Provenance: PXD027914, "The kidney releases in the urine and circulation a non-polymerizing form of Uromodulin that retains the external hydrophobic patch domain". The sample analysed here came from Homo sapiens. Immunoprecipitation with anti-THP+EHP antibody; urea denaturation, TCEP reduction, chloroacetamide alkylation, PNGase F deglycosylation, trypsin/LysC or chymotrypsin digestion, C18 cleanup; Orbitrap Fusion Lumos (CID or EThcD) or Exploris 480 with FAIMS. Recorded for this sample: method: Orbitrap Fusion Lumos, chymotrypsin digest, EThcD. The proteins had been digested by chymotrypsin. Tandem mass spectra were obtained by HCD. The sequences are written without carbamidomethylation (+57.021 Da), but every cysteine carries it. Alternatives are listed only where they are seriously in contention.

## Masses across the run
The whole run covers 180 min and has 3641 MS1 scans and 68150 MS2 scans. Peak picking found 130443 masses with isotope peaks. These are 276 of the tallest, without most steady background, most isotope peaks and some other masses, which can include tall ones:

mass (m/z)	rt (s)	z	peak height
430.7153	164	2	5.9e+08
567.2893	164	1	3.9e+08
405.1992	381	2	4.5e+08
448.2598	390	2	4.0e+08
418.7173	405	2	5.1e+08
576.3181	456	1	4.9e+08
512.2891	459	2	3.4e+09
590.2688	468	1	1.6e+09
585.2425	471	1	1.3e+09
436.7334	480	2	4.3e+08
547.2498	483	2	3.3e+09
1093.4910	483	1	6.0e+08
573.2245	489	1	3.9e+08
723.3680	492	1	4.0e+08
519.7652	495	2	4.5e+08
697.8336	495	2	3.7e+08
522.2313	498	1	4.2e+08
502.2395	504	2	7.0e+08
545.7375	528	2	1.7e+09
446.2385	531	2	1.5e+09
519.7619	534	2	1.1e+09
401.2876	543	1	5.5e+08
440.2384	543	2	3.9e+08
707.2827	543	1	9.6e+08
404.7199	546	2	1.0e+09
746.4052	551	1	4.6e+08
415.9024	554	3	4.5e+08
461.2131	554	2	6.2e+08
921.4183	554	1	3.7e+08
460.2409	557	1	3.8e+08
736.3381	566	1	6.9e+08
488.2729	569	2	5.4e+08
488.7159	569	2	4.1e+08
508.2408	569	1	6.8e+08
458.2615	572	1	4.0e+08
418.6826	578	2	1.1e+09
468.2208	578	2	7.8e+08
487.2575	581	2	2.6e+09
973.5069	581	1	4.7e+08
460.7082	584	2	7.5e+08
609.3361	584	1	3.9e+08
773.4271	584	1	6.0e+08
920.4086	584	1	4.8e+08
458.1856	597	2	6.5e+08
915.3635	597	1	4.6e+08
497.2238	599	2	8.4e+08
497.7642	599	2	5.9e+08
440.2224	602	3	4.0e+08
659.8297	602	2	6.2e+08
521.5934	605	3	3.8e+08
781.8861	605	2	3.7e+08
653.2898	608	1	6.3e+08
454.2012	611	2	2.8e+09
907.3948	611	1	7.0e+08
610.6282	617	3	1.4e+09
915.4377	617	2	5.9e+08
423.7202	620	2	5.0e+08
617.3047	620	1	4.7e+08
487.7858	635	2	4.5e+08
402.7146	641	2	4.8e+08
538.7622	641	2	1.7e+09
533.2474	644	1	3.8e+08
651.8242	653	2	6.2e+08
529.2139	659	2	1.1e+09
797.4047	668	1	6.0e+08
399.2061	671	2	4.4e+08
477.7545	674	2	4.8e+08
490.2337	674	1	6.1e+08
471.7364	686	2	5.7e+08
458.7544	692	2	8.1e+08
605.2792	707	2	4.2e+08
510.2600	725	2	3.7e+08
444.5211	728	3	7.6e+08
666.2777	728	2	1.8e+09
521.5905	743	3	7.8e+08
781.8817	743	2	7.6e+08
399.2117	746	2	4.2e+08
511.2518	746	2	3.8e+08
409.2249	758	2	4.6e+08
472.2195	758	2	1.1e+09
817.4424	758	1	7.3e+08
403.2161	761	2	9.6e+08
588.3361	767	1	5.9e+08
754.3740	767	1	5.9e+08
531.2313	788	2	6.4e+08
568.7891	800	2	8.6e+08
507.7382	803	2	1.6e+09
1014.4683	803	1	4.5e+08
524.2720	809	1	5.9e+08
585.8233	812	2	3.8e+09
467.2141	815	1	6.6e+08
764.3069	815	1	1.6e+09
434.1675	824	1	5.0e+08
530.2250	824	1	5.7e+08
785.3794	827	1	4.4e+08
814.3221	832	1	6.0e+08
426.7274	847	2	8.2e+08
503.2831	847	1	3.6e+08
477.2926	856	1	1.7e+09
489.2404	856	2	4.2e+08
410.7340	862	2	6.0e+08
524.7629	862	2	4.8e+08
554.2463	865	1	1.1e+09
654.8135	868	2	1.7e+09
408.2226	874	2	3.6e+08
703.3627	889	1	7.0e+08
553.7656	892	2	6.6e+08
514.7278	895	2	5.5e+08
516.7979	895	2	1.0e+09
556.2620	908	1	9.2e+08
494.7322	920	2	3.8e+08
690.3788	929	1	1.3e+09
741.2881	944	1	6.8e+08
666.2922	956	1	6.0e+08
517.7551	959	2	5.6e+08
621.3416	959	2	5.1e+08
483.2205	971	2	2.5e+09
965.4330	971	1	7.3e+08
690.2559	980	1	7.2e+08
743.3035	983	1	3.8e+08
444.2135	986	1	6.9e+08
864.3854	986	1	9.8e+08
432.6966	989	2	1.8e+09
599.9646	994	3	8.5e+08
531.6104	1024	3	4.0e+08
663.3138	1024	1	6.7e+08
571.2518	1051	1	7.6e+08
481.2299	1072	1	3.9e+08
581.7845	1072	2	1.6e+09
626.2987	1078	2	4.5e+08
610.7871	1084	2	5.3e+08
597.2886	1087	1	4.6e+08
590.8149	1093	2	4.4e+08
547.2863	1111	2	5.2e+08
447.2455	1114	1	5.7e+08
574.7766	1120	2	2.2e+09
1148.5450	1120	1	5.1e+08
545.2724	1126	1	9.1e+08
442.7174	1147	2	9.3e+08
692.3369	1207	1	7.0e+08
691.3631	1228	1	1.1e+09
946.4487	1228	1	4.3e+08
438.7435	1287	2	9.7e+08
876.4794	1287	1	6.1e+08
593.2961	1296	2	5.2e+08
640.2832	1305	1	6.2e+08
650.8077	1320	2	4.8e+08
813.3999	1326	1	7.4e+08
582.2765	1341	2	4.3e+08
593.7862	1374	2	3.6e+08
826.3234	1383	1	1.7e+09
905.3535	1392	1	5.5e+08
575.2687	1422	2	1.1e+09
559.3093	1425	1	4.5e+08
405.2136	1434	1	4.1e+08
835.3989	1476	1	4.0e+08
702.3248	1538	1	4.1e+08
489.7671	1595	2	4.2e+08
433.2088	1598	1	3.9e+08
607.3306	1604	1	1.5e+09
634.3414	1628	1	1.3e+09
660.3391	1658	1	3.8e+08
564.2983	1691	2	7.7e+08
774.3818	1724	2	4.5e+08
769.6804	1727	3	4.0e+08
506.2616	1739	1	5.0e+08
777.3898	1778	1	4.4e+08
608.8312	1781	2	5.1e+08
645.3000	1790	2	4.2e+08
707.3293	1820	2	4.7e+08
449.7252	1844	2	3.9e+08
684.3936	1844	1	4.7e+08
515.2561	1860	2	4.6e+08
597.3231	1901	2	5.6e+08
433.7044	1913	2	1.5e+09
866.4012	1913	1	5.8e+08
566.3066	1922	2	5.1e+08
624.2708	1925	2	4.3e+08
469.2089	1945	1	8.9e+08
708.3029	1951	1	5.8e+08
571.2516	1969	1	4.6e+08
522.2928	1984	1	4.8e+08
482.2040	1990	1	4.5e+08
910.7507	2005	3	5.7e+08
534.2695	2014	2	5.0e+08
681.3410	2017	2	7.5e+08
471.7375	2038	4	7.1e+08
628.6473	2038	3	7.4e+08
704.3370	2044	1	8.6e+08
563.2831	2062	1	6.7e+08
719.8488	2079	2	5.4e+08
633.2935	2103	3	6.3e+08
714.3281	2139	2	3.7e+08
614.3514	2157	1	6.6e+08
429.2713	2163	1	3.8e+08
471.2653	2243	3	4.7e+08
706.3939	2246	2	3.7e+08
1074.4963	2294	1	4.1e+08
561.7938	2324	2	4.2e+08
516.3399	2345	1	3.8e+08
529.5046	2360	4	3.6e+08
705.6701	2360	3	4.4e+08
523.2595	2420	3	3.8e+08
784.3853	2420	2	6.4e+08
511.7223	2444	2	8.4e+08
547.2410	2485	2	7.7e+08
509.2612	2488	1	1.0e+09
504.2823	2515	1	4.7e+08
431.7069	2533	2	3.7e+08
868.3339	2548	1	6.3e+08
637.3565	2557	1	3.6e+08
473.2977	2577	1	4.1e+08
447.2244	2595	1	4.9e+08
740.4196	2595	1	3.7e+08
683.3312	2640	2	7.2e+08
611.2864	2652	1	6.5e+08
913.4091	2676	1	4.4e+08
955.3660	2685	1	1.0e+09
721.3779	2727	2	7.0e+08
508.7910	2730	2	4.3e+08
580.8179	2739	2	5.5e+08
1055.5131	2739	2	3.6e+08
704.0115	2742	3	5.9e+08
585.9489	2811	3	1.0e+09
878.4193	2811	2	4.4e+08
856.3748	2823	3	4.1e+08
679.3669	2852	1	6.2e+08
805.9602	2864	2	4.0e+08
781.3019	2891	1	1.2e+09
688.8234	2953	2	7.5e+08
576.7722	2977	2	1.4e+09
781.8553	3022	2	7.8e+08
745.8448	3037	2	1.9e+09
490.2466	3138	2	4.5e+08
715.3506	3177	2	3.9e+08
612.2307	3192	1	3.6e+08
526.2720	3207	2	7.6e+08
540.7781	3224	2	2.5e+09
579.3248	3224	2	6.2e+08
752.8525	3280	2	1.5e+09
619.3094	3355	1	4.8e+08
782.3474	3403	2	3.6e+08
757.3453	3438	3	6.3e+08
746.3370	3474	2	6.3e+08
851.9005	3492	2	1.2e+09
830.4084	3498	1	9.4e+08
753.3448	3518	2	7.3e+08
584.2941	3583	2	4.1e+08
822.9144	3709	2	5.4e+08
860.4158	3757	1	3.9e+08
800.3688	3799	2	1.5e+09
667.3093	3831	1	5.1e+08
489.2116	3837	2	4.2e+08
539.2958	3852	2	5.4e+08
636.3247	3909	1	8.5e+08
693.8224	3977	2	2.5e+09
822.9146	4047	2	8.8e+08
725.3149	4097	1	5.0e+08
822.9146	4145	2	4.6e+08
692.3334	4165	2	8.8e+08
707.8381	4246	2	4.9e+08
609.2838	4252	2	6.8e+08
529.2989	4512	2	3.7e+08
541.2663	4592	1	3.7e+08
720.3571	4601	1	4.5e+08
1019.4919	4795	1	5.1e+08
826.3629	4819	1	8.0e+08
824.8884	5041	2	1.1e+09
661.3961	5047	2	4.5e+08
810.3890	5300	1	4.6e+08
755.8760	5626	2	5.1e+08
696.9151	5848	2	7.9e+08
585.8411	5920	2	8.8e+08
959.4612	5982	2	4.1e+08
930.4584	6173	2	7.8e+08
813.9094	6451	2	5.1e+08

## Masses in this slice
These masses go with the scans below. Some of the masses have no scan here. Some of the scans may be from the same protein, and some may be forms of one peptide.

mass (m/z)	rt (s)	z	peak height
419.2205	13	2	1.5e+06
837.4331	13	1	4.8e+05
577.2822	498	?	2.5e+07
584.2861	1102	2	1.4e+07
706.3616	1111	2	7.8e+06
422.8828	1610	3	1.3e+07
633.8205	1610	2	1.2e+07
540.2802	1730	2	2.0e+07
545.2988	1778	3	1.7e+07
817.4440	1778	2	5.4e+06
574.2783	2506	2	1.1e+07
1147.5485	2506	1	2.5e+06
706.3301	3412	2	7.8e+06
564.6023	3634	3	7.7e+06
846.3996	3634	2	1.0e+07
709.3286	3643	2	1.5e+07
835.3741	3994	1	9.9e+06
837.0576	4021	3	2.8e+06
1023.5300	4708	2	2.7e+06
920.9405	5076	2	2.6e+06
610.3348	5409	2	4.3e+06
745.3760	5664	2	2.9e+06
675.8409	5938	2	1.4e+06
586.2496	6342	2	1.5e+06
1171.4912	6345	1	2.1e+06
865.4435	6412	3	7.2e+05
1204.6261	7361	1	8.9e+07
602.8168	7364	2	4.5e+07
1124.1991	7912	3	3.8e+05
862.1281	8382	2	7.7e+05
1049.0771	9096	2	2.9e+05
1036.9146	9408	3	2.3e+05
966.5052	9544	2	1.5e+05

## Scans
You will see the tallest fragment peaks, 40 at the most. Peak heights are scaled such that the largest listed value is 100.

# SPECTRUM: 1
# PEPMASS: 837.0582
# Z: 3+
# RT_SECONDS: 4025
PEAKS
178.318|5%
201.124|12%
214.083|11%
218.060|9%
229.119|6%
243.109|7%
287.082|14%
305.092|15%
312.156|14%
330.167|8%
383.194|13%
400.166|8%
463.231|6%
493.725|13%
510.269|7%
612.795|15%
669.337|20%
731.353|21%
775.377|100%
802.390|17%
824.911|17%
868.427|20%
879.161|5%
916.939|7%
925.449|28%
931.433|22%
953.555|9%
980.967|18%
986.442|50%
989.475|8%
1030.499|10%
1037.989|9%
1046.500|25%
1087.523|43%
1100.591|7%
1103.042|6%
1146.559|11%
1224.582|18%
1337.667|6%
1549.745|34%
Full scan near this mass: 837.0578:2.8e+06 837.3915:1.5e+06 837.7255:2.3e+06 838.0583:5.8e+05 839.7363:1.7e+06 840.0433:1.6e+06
Matches:
1. GCSLNQNSVPDIHGVEAPAREGAM 99%
Interpreted peaks:
int SL: 201.12
b2: 218.06
int DI: 229.12
int NQ: 243.11
b3-H2O: 287.08
b3: 305.09
int VPD: 312.16
b4-H2O: 400.17
int PDIH: 463.23
y12++: 612.80
y13++: 669.34
y7: 731.35
y15++: 775.38
y8: 802.39
y16++: 824.91
y17++: 868.43
y18-NH3++: 916.94
y18++: 925.45
y9: 931.43
y19-NH3++: 980.97
y19++: 989.48
y10: 1030.50
y20-NH3++: 1037.99
y20++: 1046.50
y11: 1087.52
y21++: 1103.04
y22++: 1146.56
y12: 1224.58
y13: 1337.67
y15: 1549.75

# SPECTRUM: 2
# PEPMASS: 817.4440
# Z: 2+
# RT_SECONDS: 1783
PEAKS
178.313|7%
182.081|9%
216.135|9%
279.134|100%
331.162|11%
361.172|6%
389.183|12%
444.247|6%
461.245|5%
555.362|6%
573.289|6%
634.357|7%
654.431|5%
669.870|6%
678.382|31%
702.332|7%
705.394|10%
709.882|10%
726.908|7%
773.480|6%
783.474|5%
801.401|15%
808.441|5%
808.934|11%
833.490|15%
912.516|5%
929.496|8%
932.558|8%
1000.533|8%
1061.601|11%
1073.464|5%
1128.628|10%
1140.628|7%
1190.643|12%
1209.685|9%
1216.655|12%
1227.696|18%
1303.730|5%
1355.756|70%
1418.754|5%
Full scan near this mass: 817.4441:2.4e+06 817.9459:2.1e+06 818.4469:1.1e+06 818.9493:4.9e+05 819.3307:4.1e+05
Matches:
1. SKDLEEVKAKVQPY 99%
Interpreted peaks:
y1: 182.08
b2: 216.14
y2: 279.13
b3: 331.16
y3-H2O: 389.18
b4: 444.25
b5: 573.29
y5: 634.36
b12-NH3++: 669.87
b12++: 678.38
b6: 702.33
y6: 705.39
y12++: 709.88
b13++: 726.91
b7: 801.40
precursor-H2O++: 808.44
precursor-NH3++: 808.93
y7: 833.49
b8: 929.50
y8: 932.56
b9: 1000.53
y9: 1061.60
b10: 1128.63
y10: 1190.64
b11-H2O: 1209.69
b11: 1227.70
y11: 1303.73
b12: 1355.76
y12: 1418.75

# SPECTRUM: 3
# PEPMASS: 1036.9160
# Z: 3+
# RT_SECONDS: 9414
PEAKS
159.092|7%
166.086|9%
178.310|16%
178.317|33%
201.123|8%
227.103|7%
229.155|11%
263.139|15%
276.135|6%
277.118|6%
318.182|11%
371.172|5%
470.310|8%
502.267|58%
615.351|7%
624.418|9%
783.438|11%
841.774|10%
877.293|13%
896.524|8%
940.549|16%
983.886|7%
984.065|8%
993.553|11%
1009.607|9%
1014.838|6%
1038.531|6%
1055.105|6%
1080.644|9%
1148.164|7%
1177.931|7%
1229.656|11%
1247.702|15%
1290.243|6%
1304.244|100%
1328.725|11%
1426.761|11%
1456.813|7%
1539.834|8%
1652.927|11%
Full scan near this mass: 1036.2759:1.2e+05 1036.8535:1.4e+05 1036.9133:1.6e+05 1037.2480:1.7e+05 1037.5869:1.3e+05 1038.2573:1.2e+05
Matches:
1. RVTIPTDLIASSGDIIKVSAAGKEALPSWL 99%
Interpreted peaks:
Imm-W: 159.09
int VT: 201.12
y2: 318.18
int PSW: 371.17
b4: 470.31
y4: 502.27
y5: 615.35
b7: 783.44
b8: 896.52
b18++: 940.55
b19++: 984.07
b9: 1009.61
b21++: 1055.11
b10: 1080.64
y12: 1229.66
b25++: 1247.70
b26++: 1304.24
y13: 1328.73
b14: 1426.76
y14: 1456.81
b15: 1539.83
b16: 1652.93

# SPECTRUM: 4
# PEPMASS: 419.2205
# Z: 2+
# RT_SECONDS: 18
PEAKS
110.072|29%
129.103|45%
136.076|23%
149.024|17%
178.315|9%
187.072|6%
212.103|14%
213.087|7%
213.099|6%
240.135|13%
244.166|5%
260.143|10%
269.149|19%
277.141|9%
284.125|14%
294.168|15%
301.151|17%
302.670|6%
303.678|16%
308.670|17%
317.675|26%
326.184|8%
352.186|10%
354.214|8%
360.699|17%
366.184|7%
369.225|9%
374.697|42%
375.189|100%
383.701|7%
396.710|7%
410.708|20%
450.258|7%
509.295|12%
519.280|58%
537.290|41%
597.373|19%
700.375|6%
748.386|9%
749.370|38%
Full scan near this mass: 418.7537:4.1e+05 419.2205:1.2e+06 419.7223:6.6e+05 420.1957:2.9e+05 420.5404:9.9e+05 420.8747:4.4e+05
Matches:
1. HRVGSPNA 90%
Interpreted peaks:
Imm-H: 110.07
y2-NH3: 187.07
int PN: 212.10
b5-H2O++: 260.14
b5++: 269.15
b2-NH3: 277.14
y3-NH3: 284.13
b2: 294.17
y3: 301.15
b6-H2O++: 308.67
b6++: 317.68
b7-NH3++: 366.18
b7++: 374.70
precursor-NH3++: 410.71
b4: 450.26
a5: 509.30
b5-H2O: 519.28
b5: 537.29
y7: 700.38
b7: 748.39

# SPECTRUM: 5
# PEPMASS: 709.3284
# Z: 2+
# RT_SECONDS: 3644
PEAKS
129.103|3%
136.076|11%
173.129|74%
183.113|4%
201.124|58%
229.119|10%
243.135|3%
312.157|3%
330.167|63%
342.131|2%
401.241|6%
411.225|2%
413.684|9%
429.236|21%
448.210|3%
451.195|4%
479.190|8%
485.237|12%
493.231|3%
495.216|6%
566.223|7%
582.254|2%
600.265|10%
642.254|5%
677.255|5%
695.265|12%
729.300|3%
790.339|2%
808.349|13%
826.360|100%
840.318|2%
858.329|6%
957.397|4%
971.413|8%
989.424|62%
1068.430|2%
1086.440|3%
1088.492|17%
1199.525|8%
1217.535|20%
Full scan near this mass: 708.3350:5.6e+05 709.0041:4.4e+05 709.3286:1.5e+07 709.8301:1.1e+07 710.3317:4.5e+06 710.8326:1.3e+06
Matches:
1. SIEVYPEDHSEL 99%
Interpreted peaks:
Imm-Y: 136.08
a2: 173.13
b2-H2O: 183.11
b2: 201.12
int EV: 229.12
y2-H2O: 243.14
b3-H2O: 312.16
b3: 330.17
int PED: 342.13
a4: 401.24
b4-H2O: 411.23
y7++: 413.68
b4: 429.24
int PEDH: 479.19
y4: 485.24
y8++: 495.22
int PEDHS: 566.22
y5-H2O: 582.25
y5: 600.27
int PEDHSE: 695.27
y7-H2O: 808.35
y7: 826.36
y8-H2O: 971.41
y8: 989.42
y9: 1088.49
y10-H2O: 1199.53
y10: 1217.54

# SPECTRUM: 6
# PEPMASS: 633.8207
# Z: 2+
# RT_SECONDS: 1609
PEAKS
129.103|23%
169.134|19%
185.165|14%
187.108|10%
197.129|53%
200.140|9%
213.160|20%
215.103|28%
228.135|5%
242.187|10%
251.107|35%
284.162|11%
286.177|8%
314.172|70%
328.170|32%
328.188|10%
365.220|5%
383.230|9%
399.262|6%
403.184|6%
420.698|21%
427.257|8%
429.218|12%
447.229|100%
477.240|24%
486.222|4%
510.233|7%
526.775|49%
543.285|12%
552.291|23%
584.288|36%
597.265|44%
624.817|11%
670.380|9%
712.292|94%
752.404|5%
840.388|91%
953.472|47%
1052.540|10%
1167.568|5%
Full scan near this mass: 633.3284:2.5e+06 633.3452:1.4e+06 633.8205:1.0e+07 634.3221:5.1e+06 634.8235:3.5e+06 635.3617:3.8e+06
Matches:
1. VDVLKDSGRDY 99%
Interpreted peaks:
int VL-CO: 185.17
a2: 187.11
int VL: 213.16
b2: 215.10
int LK: 242.19
a3: 286.18
b3: 314.17
int DVL: 328.19
a4: 399.26
y7++: 420.70
b4: 427.26
y8++: 477.24
y4: 510.23
y9++: 526.78
b10++: 543.29
y10++: 584.29
y5: 597.27
precursor-H2O++: 624.82
b6: 670.38
y6: 712.29
y7: 840.39
y8: 953.47
y9: 1052.54
y10: 1167.57

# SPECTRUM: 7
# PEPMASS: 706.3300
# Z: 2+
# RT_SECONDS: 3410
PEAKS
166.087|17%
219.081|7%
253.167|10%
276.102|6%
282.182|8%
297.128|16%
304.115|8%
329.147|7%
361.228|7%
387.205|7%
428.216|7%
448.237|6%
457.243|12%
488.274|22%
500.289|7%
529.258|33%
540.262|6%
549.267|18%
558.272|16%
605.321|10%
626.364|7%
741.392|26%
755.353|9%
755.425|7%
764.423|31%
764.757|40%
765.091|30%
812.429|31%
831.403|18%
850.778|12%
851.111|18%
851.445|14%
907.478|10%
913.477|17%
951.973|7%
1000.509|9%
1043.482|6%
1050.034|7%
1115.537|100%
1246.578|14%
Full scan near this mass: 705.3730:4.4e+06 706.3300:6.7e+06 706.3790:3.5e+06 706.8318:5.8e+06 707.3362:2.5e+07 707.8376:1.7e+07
Matches: unassigned

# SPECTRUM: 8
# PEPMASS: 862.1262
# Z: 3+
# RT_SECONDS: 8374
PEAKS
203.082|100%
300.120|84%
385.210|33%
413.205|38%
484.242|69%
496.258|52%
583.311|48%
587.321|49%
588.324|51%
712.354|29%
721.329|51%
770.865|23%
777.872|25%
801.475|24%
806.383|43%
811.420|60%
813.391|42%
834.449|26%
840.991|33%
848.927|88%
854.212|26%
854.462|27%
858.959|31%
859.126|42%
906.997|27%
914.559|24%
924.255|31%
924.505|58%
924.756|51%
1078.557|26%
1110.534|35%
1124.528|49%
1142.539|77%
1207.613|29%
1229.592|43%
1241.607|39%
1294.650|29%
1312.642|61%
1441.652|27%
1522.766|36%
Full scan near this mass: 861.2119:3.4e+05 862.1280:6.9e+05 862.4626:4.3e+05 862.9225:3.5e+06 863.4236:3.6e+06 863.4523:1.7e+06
Matches: unassigned

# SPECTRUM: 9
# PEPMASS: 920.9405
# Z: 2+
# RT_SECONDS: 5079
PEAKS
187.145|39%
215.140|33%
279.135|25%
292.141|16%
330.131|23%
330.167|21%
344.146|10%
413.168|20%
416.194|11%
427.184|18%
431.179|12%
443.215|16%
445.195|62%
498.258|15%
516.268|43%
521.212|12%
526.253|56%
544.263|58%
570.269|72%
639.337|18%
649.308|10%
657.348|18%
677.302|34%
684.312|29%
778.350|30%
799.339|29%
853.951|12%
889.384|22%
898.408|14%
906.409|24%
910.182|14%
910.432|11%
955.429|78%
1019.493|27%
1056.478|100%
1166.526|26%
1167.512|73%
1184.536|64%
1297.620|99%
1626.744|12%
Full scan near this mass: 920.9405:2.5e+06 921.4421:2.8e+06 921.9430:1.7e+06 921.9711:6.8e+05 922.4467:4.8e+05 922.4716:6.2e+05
Matches:
1. TLDDVIQTGVDNPGHPY 99%
Interpreted peaks:
a2: 187.15
b2: 215.14
y2: 279.14
int PGH: 292.14
int DDV: 330.13
b3: 330.17
int LDD: 344.15
y3: 416.19
b4-H2O: 427.18
int LDDV: 443.22
b4: 445.20
a5: 516.27
b5-H2O: 526.25
b5: 544.26
y5: 570.27
b6-H2O: 639.34
y12++: 649.31
b6: 657.35
y6: 684.31
y7: 799.34
y8: 898.41
y9: 955.43
y10: 1056.48
y11-H2O: 1166.53
y11-NH3: 1167.51
y11: 1184.54
y12: 1297.62
y15: 1626.74

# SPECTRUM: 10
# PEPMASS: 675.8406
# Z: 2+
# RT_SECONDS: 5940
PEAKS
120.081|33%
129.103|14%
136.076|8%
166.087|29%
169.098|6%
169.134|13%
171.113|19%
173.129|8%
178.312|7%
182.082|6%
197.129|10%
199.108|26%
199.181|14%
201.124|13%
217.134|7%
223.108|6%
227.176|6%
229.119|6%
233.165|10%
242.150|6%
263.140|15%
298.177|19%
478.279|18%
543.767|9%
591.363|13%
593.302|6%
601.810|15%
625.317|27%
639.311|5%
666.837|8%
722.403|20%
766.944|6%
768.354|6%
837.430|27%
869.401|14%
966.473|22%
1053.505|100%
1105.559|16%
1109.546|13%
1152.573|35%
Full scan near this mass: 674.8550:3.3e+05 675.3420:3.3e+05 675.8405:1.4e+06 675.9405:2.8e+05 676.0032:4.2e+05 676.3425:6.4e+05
Matches:
1. TPVSEDMLGRVF 99%
Interpreted peaks:
Imm-F: 120.08
y1: 166.09
int PV-CO: 169.13
a2: 171.11
int PV: 197.13
b2: 199.11
b3: 298.18
y4: 478.28
b10++: 543.77
y5: 591.36
b11++: 593.30
y11++: 625.32
precursor-H2O++: 666.84
y6: 722.40
y7: 837.43
y8: 966.47
y9: 1053.51
y10: 1152.57

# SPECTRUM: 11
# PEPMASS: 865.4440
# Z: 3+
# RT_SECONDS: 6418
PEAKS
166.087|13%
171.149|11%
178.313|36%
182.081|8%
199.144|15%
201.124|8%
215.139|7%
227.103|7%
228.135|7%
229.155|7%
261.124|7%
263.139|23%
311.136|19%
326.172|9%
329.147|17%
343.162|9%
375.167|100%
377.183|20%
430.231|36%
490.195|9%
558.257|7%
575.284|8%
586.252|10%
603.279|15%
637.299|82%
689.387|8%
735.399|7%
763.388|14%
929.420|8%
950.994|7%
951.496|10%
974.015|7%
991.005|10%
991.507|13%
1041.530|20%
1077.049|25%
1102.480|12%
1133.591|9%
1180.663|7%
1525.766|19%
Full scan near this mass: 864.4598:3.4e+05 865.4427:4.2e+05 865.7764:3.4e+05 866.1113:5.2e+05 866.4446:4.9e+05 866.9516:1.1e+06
Matches:
1. EAQIATGGIIDPEESHRLPVEVAY 90%
Interpreted peaks:
y1: 182.08
int GGI: 228.14
b3-H2O: 311.14
int IDP: 326.17
b3: 329.15
y13++: 763.39
y18++: 991.01
y18++ isotope: 991.51
y19++: 1041.53
y20++: 1077.05
y21++: 1133.59
y13: 1525.77

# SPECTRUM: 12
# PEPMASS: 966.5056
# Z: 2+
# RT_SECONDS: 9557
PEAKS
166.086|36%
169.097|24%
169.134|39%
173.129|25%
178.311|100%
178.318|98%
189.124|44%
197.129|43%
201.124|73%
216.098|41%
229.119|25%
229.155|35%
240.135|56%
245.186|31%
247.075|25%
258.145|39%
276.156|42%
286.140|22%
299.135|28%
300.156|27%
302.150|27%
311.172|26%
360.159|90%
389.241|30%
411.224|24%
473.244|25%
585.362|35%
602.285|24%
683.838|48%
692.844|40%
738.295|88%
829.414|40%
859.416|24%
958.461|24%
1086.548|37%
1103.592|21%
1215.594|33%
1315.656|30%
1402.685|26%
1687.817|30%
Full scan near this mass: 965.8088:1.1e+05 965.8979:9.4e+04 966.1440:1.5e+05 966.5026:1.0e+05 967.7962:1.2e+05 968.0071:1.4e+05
Matches:
1. MDLIEQVEKQTSVADLL 99%
Interpreted peaks:
int SVA-H2O: 240.14
y2: 245.19
b2: 247.08
int SVA: 258.15
int VAD: 286.14
int ADL: 300.16
b3: 360.16
b4: 473.24
b5: 602.29
b12-H2O++: 692.84
b7: 829.41
b8: 958.46
b9: 1086.55
y10: 1103.59
b11: 1315.66
b12: 1402.69
b15: 1687.82

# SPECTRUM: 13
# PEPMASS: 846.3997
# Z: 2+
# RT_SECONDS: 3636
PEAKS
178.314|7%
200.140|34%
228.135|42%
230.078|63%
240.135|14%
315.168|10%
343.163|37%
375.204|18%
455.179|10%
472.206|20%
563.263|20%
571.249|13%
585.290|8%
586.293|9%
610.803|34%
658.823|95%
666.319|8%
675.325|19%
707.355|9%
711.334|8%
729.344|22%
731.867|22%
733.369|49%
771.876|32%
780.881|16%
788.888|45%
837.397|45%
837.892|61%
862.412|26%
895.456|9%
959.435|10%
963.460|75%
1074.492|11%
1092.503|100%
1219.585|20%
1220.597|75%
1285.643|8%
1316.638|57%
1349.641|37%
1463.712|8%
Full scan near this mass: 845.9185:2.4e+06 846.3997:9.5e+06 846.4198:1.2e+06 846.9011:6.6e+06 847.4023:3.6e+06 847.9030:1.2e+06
Matches:
1. DNLEKETEGLRQEM 99%
Interpreted peaks:
int NL-CO: 200.14
int NL: 228.14
b2: 230.08
a3: 315.17
b3: 343.16
b4-NH3: 455.18
b4: 472.21
y4: 563.26
y10++: 610.80
y11-H2O++: 666.32
y11++: 675.33
b12++: 707.36
b6-H2O: 711.33
b6: 729.34
y12++: 731.87
y6: 733.37
b13++: 771.88
y13++: 788.89
precursor-H2O++: 837.40
precursor-NH3++: 837.89
y7: 862.41
b8: 959.44
y8: 963.46
y9-H2O: 1074.49
y9: 1092.50
y10: 1220.60
b11: 1285.64
y11: 1349.64

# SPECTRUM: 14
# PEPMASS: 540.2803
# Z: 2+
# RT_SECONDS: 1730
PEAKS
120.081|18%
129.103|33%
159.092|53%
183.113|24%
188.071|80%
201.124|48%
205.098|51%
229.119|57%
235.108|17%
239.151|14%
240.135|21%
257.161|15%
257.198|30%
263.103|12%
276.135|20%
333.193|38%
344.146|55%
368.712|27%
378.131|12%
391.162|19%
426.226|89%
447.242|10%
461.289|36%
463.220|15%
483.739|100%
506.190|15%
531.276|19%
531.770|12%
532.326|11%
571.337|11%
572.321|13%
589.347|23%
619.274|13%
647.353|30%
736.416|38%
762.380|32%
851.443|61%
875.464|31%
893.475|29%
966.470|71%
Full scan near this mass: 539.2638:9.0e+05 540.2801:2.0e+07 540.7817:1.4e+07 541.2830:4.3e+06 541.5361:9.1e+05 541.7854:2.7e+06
Matches:
1. LDDFQKKW 99%
Interpreted peaks:
Imm-F: 120.08
Imm-W: 159.09
a2: 201.12
y1: 205.10
b2: 229.12
int DF-CO: 235.11
int QK: 257.16
int KK: 257.20
int DF: 263.10
int FQ: 276.14
y2: 333.19
b3: 344.15
y5++: 368.71
int DDF: 378.13
int DFQ: 391.16
y6++: 426.23
y3: 461.29
y7++: 483.74
int DDFQ: 506.19
precursor-H2O++: 531.28
precursor-NH3++: 531.77
int FQKK: 532.33
y4-H2O: 571.34
y4-NH3: 572.32
y4: 589.35
b5: 619.27
y5: 736.42
y6: 851.44
b7: 875.46
y7: 966.47

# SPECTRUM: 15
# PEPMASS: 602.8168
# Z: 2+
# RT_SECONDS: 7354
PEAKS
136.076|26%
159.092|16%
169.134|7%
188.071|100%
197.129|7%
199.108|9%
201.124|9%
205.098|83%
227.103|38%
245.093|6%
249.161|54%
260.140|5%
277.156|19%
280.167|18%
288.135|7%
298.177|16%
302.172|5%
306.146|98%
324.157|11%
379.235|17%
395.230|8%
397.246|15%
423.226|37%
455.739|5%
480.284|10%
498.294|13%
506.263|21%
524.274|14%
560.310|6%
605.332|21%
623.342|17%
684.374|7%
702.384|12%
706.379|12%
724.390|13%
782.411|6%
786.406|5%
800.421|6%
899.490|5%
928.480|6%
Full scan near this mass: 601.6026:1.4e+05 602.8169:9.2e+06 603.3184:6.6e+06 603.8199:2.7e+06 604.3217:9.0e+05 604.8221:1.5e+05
Matches:
1. YLPEPVTVTW 99%
Interpreted peaks:
Imm-Y: 136.08
Imm-W: 159.09
int PV-CO: 169.13
int PV: 197.13
int PE-CO: 199.11
int VT: 201.12
y1: 205.10
int PE: 227.10
a2: 249.16
b2: 277.16
int PVT-H2O: 280.17
y2-H2O: 288.14
int PVT: 298.18
int TVT: 302.17
y2: 306.15
int PEP: 324.16
int PVTV: 397.25
int PEPV: 423.23
int PVTVT: 498.29
y4: 506.26
int PEPVT: 524.27
y5: 605.33
int PEPVTV: 623.34
y6-H2O: 684.37
y6: 702.38
b7-H2O: 782.41
b7: 800.42
b8: 899.49
y8: 928.48

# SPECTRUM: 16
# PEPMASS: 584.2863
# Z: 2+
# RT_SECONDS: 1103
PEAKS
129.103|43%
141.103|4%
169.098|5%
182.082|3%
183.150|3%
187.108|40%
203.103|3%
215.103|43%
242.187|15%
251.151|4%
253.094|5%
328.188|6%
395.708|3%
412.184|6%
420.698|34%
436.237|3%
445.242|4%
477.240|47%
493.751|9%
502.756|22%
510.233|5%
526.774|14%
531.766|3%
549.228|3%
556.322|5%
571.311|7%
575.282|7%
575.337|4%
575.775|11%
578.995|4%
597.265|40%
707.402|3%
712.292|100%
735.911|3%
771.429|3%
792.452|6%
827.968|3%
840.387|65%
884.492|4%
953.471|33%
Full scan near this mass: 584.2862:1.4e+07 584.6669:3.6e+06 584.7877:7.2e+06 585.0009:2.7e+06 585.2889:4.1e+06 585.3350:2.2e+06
Compared with scan 6, this peptide measures about 99.07 Da lighter. Shared peaks include scan 6's y4, y5, y6, y7, y7++, y8, y8++ and y9++. Shifted by that mass, divided by the ion's charge: that scan's b3 to 215.10 (b2 here), b4 to 328.19 (b3 here), b6 to 571.31 (b5 here), b10++ to 493.75 (b9++ here).
Matches:
1. DVLKDSGRDY 99%
Interpreted peaks:
y1: 182.08
a2: 187.11
b2: 215.10
int LK: 242.19
b3: 328.19
y7-NH3++: 412.18
y7++: 420.70
b8++: 436.24
y8++: 477.24
b9++: 493.75
y4: 510.23
y9++: 526.77
b5: 571.31
precursor-H2O++: 575.28
precursor-NH3++: 575.78
y5: 597.27
y6: 712.29
y7: 840.39
y8: 953.47

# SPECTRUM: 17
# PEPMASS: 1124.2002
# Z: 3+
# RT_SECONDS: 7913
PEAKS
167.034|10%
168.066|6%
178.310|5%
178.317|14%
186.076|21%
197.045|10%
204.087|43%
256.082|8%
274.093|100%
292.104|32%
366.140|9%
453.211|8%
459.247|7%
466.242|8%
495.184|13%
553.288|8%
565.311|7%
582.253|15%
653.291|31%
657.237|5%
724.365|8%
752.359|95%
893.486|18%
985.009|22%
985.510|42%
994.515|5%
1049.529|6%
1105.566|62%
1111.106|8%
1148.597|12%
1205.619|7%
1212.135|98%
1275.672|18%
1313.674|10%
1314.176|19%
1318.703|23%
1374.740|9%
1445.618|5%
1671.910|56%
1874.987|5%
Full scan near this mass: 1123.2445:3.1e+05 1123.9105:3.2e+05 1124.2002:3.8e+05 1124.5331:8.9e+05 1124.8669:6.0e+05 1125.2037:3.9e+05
Matches:
1. SDLHEAVPTVVGIPDGTAVVGRSF, carrying O-linked sugar of composition HexNAc1Hex1NeuAc2 (+947.323 Da) at an undetermined site 90%
Interpreted peaks:
oxonium HexNAc-2H2O: 168.07
oxonium HexNAc-H2O: 186.08
oxonium HexNAc: 204.09
oxonium NeuAc-H2O: 274.09
oxonium NeuAc: 292.10
oxonium HexHexNAc: 366.14
b4: 453.21
y4: 466.24
y11++: 553.29
y5: 565.31
b5: 582.25
b6: 653.29
oxonium HexHexNAcNeuAc: 657.24
a7: 724.37
b7: 752.36
y9: 893.49
b10: 1049.53
y11: 1105.57
y22++: 1111.11
b11: 1148.60
b12: 1205.62
Y0++: 1212.14
y13: 1275.67
Y1++: 1313.67
Y1++ isotope: 1314.18
b13: 1318.70
y14: 1374.74
y17: 1671.91

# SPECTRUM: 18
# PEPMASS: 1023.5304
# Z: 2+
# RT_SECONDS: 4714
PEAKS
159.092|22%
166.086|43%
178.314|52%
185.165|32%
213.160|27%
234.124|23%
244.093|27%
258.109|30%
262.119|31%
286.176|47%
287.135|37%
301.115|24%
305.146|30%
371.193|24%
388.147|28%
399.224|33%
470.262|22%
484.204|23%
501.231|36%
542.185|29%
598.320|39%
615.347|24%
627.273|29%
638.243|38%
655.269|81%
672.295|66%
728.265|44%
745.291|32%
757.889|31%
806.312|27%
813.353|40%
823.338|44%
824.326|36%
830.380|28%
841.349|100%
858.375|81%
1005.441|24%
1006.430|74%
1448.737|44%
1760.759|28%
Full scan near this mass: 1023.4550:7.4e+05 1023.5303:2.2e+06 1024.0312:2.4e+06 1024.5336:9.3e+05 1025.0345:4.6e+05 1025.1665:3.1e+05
Matches: none found

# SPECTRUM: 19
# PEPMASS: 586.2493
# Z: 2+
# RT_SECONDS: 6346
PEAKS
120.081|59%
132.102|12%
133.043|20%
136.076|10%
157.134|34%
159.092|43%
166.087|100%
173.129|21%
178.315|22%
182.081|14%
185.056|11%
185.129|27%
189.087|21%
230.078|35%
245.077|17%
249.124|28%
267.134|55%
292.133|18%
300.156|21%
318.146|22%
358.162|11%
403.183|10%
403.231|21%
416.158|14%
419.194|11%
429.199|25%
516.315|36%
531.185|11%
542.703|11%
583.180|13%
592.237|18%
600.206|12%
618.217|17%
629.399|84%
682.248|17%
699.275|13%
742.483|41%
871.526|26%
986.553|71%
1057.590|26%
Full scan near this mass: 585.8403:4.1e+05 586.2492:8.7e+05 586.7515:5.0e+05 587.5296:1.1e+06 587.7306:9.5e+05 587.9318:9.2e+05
Matches:
1. DNWDSVTSTF 99%
Interpreted peaks:
Imm-F: 120.08
Imm-W: 159.09
y1: 166.09
b2: 230.08
y2-H2O: 249.12
y2: 267.13
int DSVT: 403.18
b3: 416.16
b4: 531.19
b5-H2O: 600.21
b5: 618.22
b6-H2O: 699.28

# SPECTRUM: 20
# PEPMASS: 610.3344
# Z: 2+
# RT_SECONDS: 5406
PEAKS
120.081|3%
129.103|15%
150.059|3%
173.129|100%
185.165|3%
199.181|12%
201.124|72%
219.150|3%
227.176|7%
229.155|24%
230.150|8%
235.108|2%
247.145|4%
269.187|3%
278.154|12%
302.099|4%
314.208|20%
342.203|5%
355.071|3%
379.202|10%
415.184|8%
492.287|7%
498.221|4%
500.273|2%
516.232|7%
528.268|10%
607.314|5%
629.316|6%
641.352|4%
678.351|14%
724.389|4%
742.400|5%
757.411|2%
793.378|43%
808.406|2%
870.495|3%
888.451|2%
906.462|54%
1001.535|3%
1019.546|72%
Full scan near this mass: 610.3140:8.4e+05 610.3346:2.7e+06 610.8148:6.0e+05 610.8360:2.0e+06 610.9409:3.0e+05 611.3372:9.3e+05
Matches:
1. TVILDADLTKM 99%
Interpreted peaks:
y1: 150.06
a2: 173.13
int IL-CO: 199.18
b2: 201.12
int IL: 227.18
int TK: 230.15
y2: 278.15
int DAD: 302.10
b3: 314.21
int ILD: 342.20
y3: 379.20
int LDAD: 415.18
y4: 492.29
y5: 607.31
y6: 678.35
y7: 793.38
y8-H2O: 888.45
y8: 906.46
y9-H2O: 1001.54
y9: 1019.55

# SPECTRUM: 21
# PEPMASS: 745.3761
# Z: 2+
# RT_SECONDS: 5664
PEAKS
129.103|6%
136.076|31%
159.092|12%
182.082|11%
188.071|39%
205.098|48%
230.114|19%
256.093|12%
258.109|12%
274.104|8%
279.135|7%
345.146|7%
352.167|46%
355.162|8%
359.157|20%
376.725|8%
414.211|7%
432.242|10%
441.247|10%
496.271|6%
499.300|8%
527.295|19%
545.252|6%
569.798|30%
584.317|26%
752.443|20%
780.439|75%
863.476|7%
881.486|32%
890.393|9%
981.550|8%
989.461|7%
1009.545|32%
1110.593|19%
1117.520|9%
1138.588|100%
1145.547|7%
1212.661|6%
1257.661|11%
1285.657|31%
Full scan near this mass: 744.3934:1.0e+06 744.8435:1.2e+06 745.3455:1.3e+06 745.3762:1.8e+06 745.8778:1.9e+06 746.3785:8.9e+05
Matches:
1. REQLGPVTQEFW 99%
Interpreted peaks:
Imm-W: 159.09
y1: 205.10
int TQ: 230.11
int EQ: 258.11
y2: 352.17
int TQE: 359.16
b3: 414.21
b8-H2O++: 432.24
b8++: 441.25
b9-H2O++: 496.27
a4: 499.30
b4: 527.30
b10++: 569.80
b5: 584.32
a7: 752.44
b7: 780.44
b8-H2O: 863.48
b8: 881.49
a9: 981.55
b9: 1009.55
a10: 1110.59
b10: 1138.59
a11: 1257.66
b11: 1285.66

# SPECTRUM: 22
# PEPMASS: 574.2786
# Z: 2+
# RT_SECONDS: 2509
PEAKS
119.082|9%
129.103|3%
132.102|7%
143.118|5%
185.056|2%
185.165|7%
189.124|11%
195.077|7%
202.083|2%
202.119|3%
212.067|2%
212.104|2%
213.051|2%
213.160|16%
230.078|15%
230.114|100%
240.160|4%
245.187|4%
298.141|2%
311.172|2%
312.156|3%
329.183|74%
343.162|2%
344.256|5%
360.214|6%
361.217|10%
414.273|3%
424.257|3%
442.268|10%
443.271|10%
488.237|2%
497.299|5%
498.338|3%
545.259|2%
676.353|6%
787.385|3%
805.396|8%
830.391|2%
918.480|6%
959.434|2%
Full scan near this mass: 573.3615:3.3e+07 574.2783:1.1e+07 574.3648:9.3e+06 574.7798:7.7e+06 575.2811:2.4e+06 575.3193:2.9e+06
Relative to scan 13, the neutral mass is about 544.24 Da lighter. The peaks in common include that scan's b2, b3 and b8. Moved by the same mass: scan 13's y6 to 189.12 (y2 here), y10 to 676.35 (y6 here), y11 to 805.40 (y7 here).
Matches:
1. DNLEKETEGL 99%
Interpreted peaks:
y1: 132.10
y2: 189.12
a2: 202.08
b2-H2O: 212.07
b2-NH3: 213.05
b2: 230.08
b3: 343.16
y6: 676.35
y7-H2O: 787.39
y7: 805.40
b7: 830.39
y8: 918.48
b8: 959.43

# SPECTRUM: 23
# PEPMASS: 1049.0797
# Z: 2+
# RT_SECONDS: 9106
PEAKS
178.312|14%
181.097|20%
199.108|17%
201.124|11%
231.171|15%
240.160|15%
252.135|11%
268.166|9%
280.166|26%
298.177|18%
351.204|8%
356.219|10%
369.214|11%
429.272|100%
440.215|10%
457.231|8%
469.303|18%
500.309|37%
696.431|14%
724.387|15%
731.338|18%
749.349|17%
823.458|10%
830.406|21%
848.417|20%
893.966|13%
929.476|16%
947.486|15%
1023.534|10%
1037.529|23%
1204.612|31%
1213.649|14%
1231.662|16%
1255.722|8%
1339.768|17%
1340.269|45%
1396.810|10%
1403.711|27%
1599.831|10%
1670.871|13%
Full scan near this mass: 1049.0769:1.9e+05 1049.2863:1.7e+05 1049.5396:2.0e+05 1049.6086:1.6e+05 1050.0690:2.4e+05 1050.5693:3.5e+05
Matches: unassigned

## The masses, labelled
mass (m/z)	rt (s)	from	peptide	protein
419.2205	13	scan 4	HRVGSPNA	-
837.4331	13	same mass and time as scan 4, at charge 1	HRVGSPNA	-
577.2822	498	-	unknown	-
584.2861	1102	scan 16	DVLKDSGRDY	APOA1
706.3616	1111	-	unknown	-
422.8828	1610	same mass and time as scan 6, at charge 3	VDVLKDSGRDY	APOA1
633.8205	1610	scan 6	VDVLKDSGRDY	APOA1
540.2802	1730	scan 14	LDDFQKKW	APOA1
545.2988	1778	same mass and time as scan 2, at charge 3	SKDLEEVKAKVQPY	APOA1
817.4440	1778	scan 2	SKDLEEVKAKVQPY	APOA1
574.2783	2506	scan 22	DNLEKETEGL	APOA1
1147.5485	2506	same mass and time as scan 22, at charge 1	DNLEKETEGL	APOA1
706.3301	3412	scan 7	unknown	-
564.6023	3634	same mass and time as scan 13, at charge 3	DNLEKETEGLRQEM	APOA1
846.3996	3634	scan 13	DNLEKETEGLRQEM	APOA1
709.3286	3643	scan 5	SIEVYPEDHSEL	DAG1
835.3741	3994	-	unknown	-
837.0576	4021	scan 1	GCSLNQNSVPDIHGVEAPAREGAM	DAG1
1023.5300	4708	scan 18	unknown	-
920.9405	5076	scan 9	TLDDVIQTGVDNPGHPY	CKB
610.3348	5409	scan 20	TVILDADLTKM	DAG1
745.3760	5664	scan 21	REQLGPVTQEFW	APOA1
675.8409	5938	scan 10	TPVSEDMLGRVF	ATP6V1B2 (or a close relative)
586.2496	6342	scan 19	DNWDSVTSTF	APOA1
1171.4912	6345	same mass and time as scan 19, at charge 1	DNWDSVTSTF	APOA1
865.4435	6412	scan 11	EAQIATGGIIDPEESHRLPVEVAY	PLEC
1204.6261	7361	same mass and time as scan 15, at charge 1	YLPEPVTVTW	-
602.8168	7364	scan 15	YLPEPVTVTW	-
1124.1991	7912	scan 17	SDLHEAVPTVVGIPDGTAVVGRSF plus O-linked sugar of composition HexNAc1Hex1NeuAc2 (+947.323 Da), site not determined	DAG1
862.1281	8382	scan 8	unknown	-
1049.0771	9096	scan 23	unknown	-
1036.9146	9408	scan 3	RVTIPTDLIASSGDIIKVSAAGKEALPSWL	DAG1
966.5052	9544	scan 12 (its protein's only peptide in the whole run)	MDLIEQVEKQTSVADLL	OTUB1 (rests on one peptide)

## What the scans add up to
- Scans 1, 3, 5, 17 and 20: 5 peptides of Dystroglycan 1 (DAG1, Q14118). These scans cover residues 55-108, 153-164, 192-202 and 263-286 of its 895 residues.
- Scans 2, 6, 13, 14, 16, 19, 21 and 22: 8 peptides of Apolipoprotein A-I (APOA1, P02647). These scans cover residues 43-53, 72-81 and 85-132 of its 267 residues.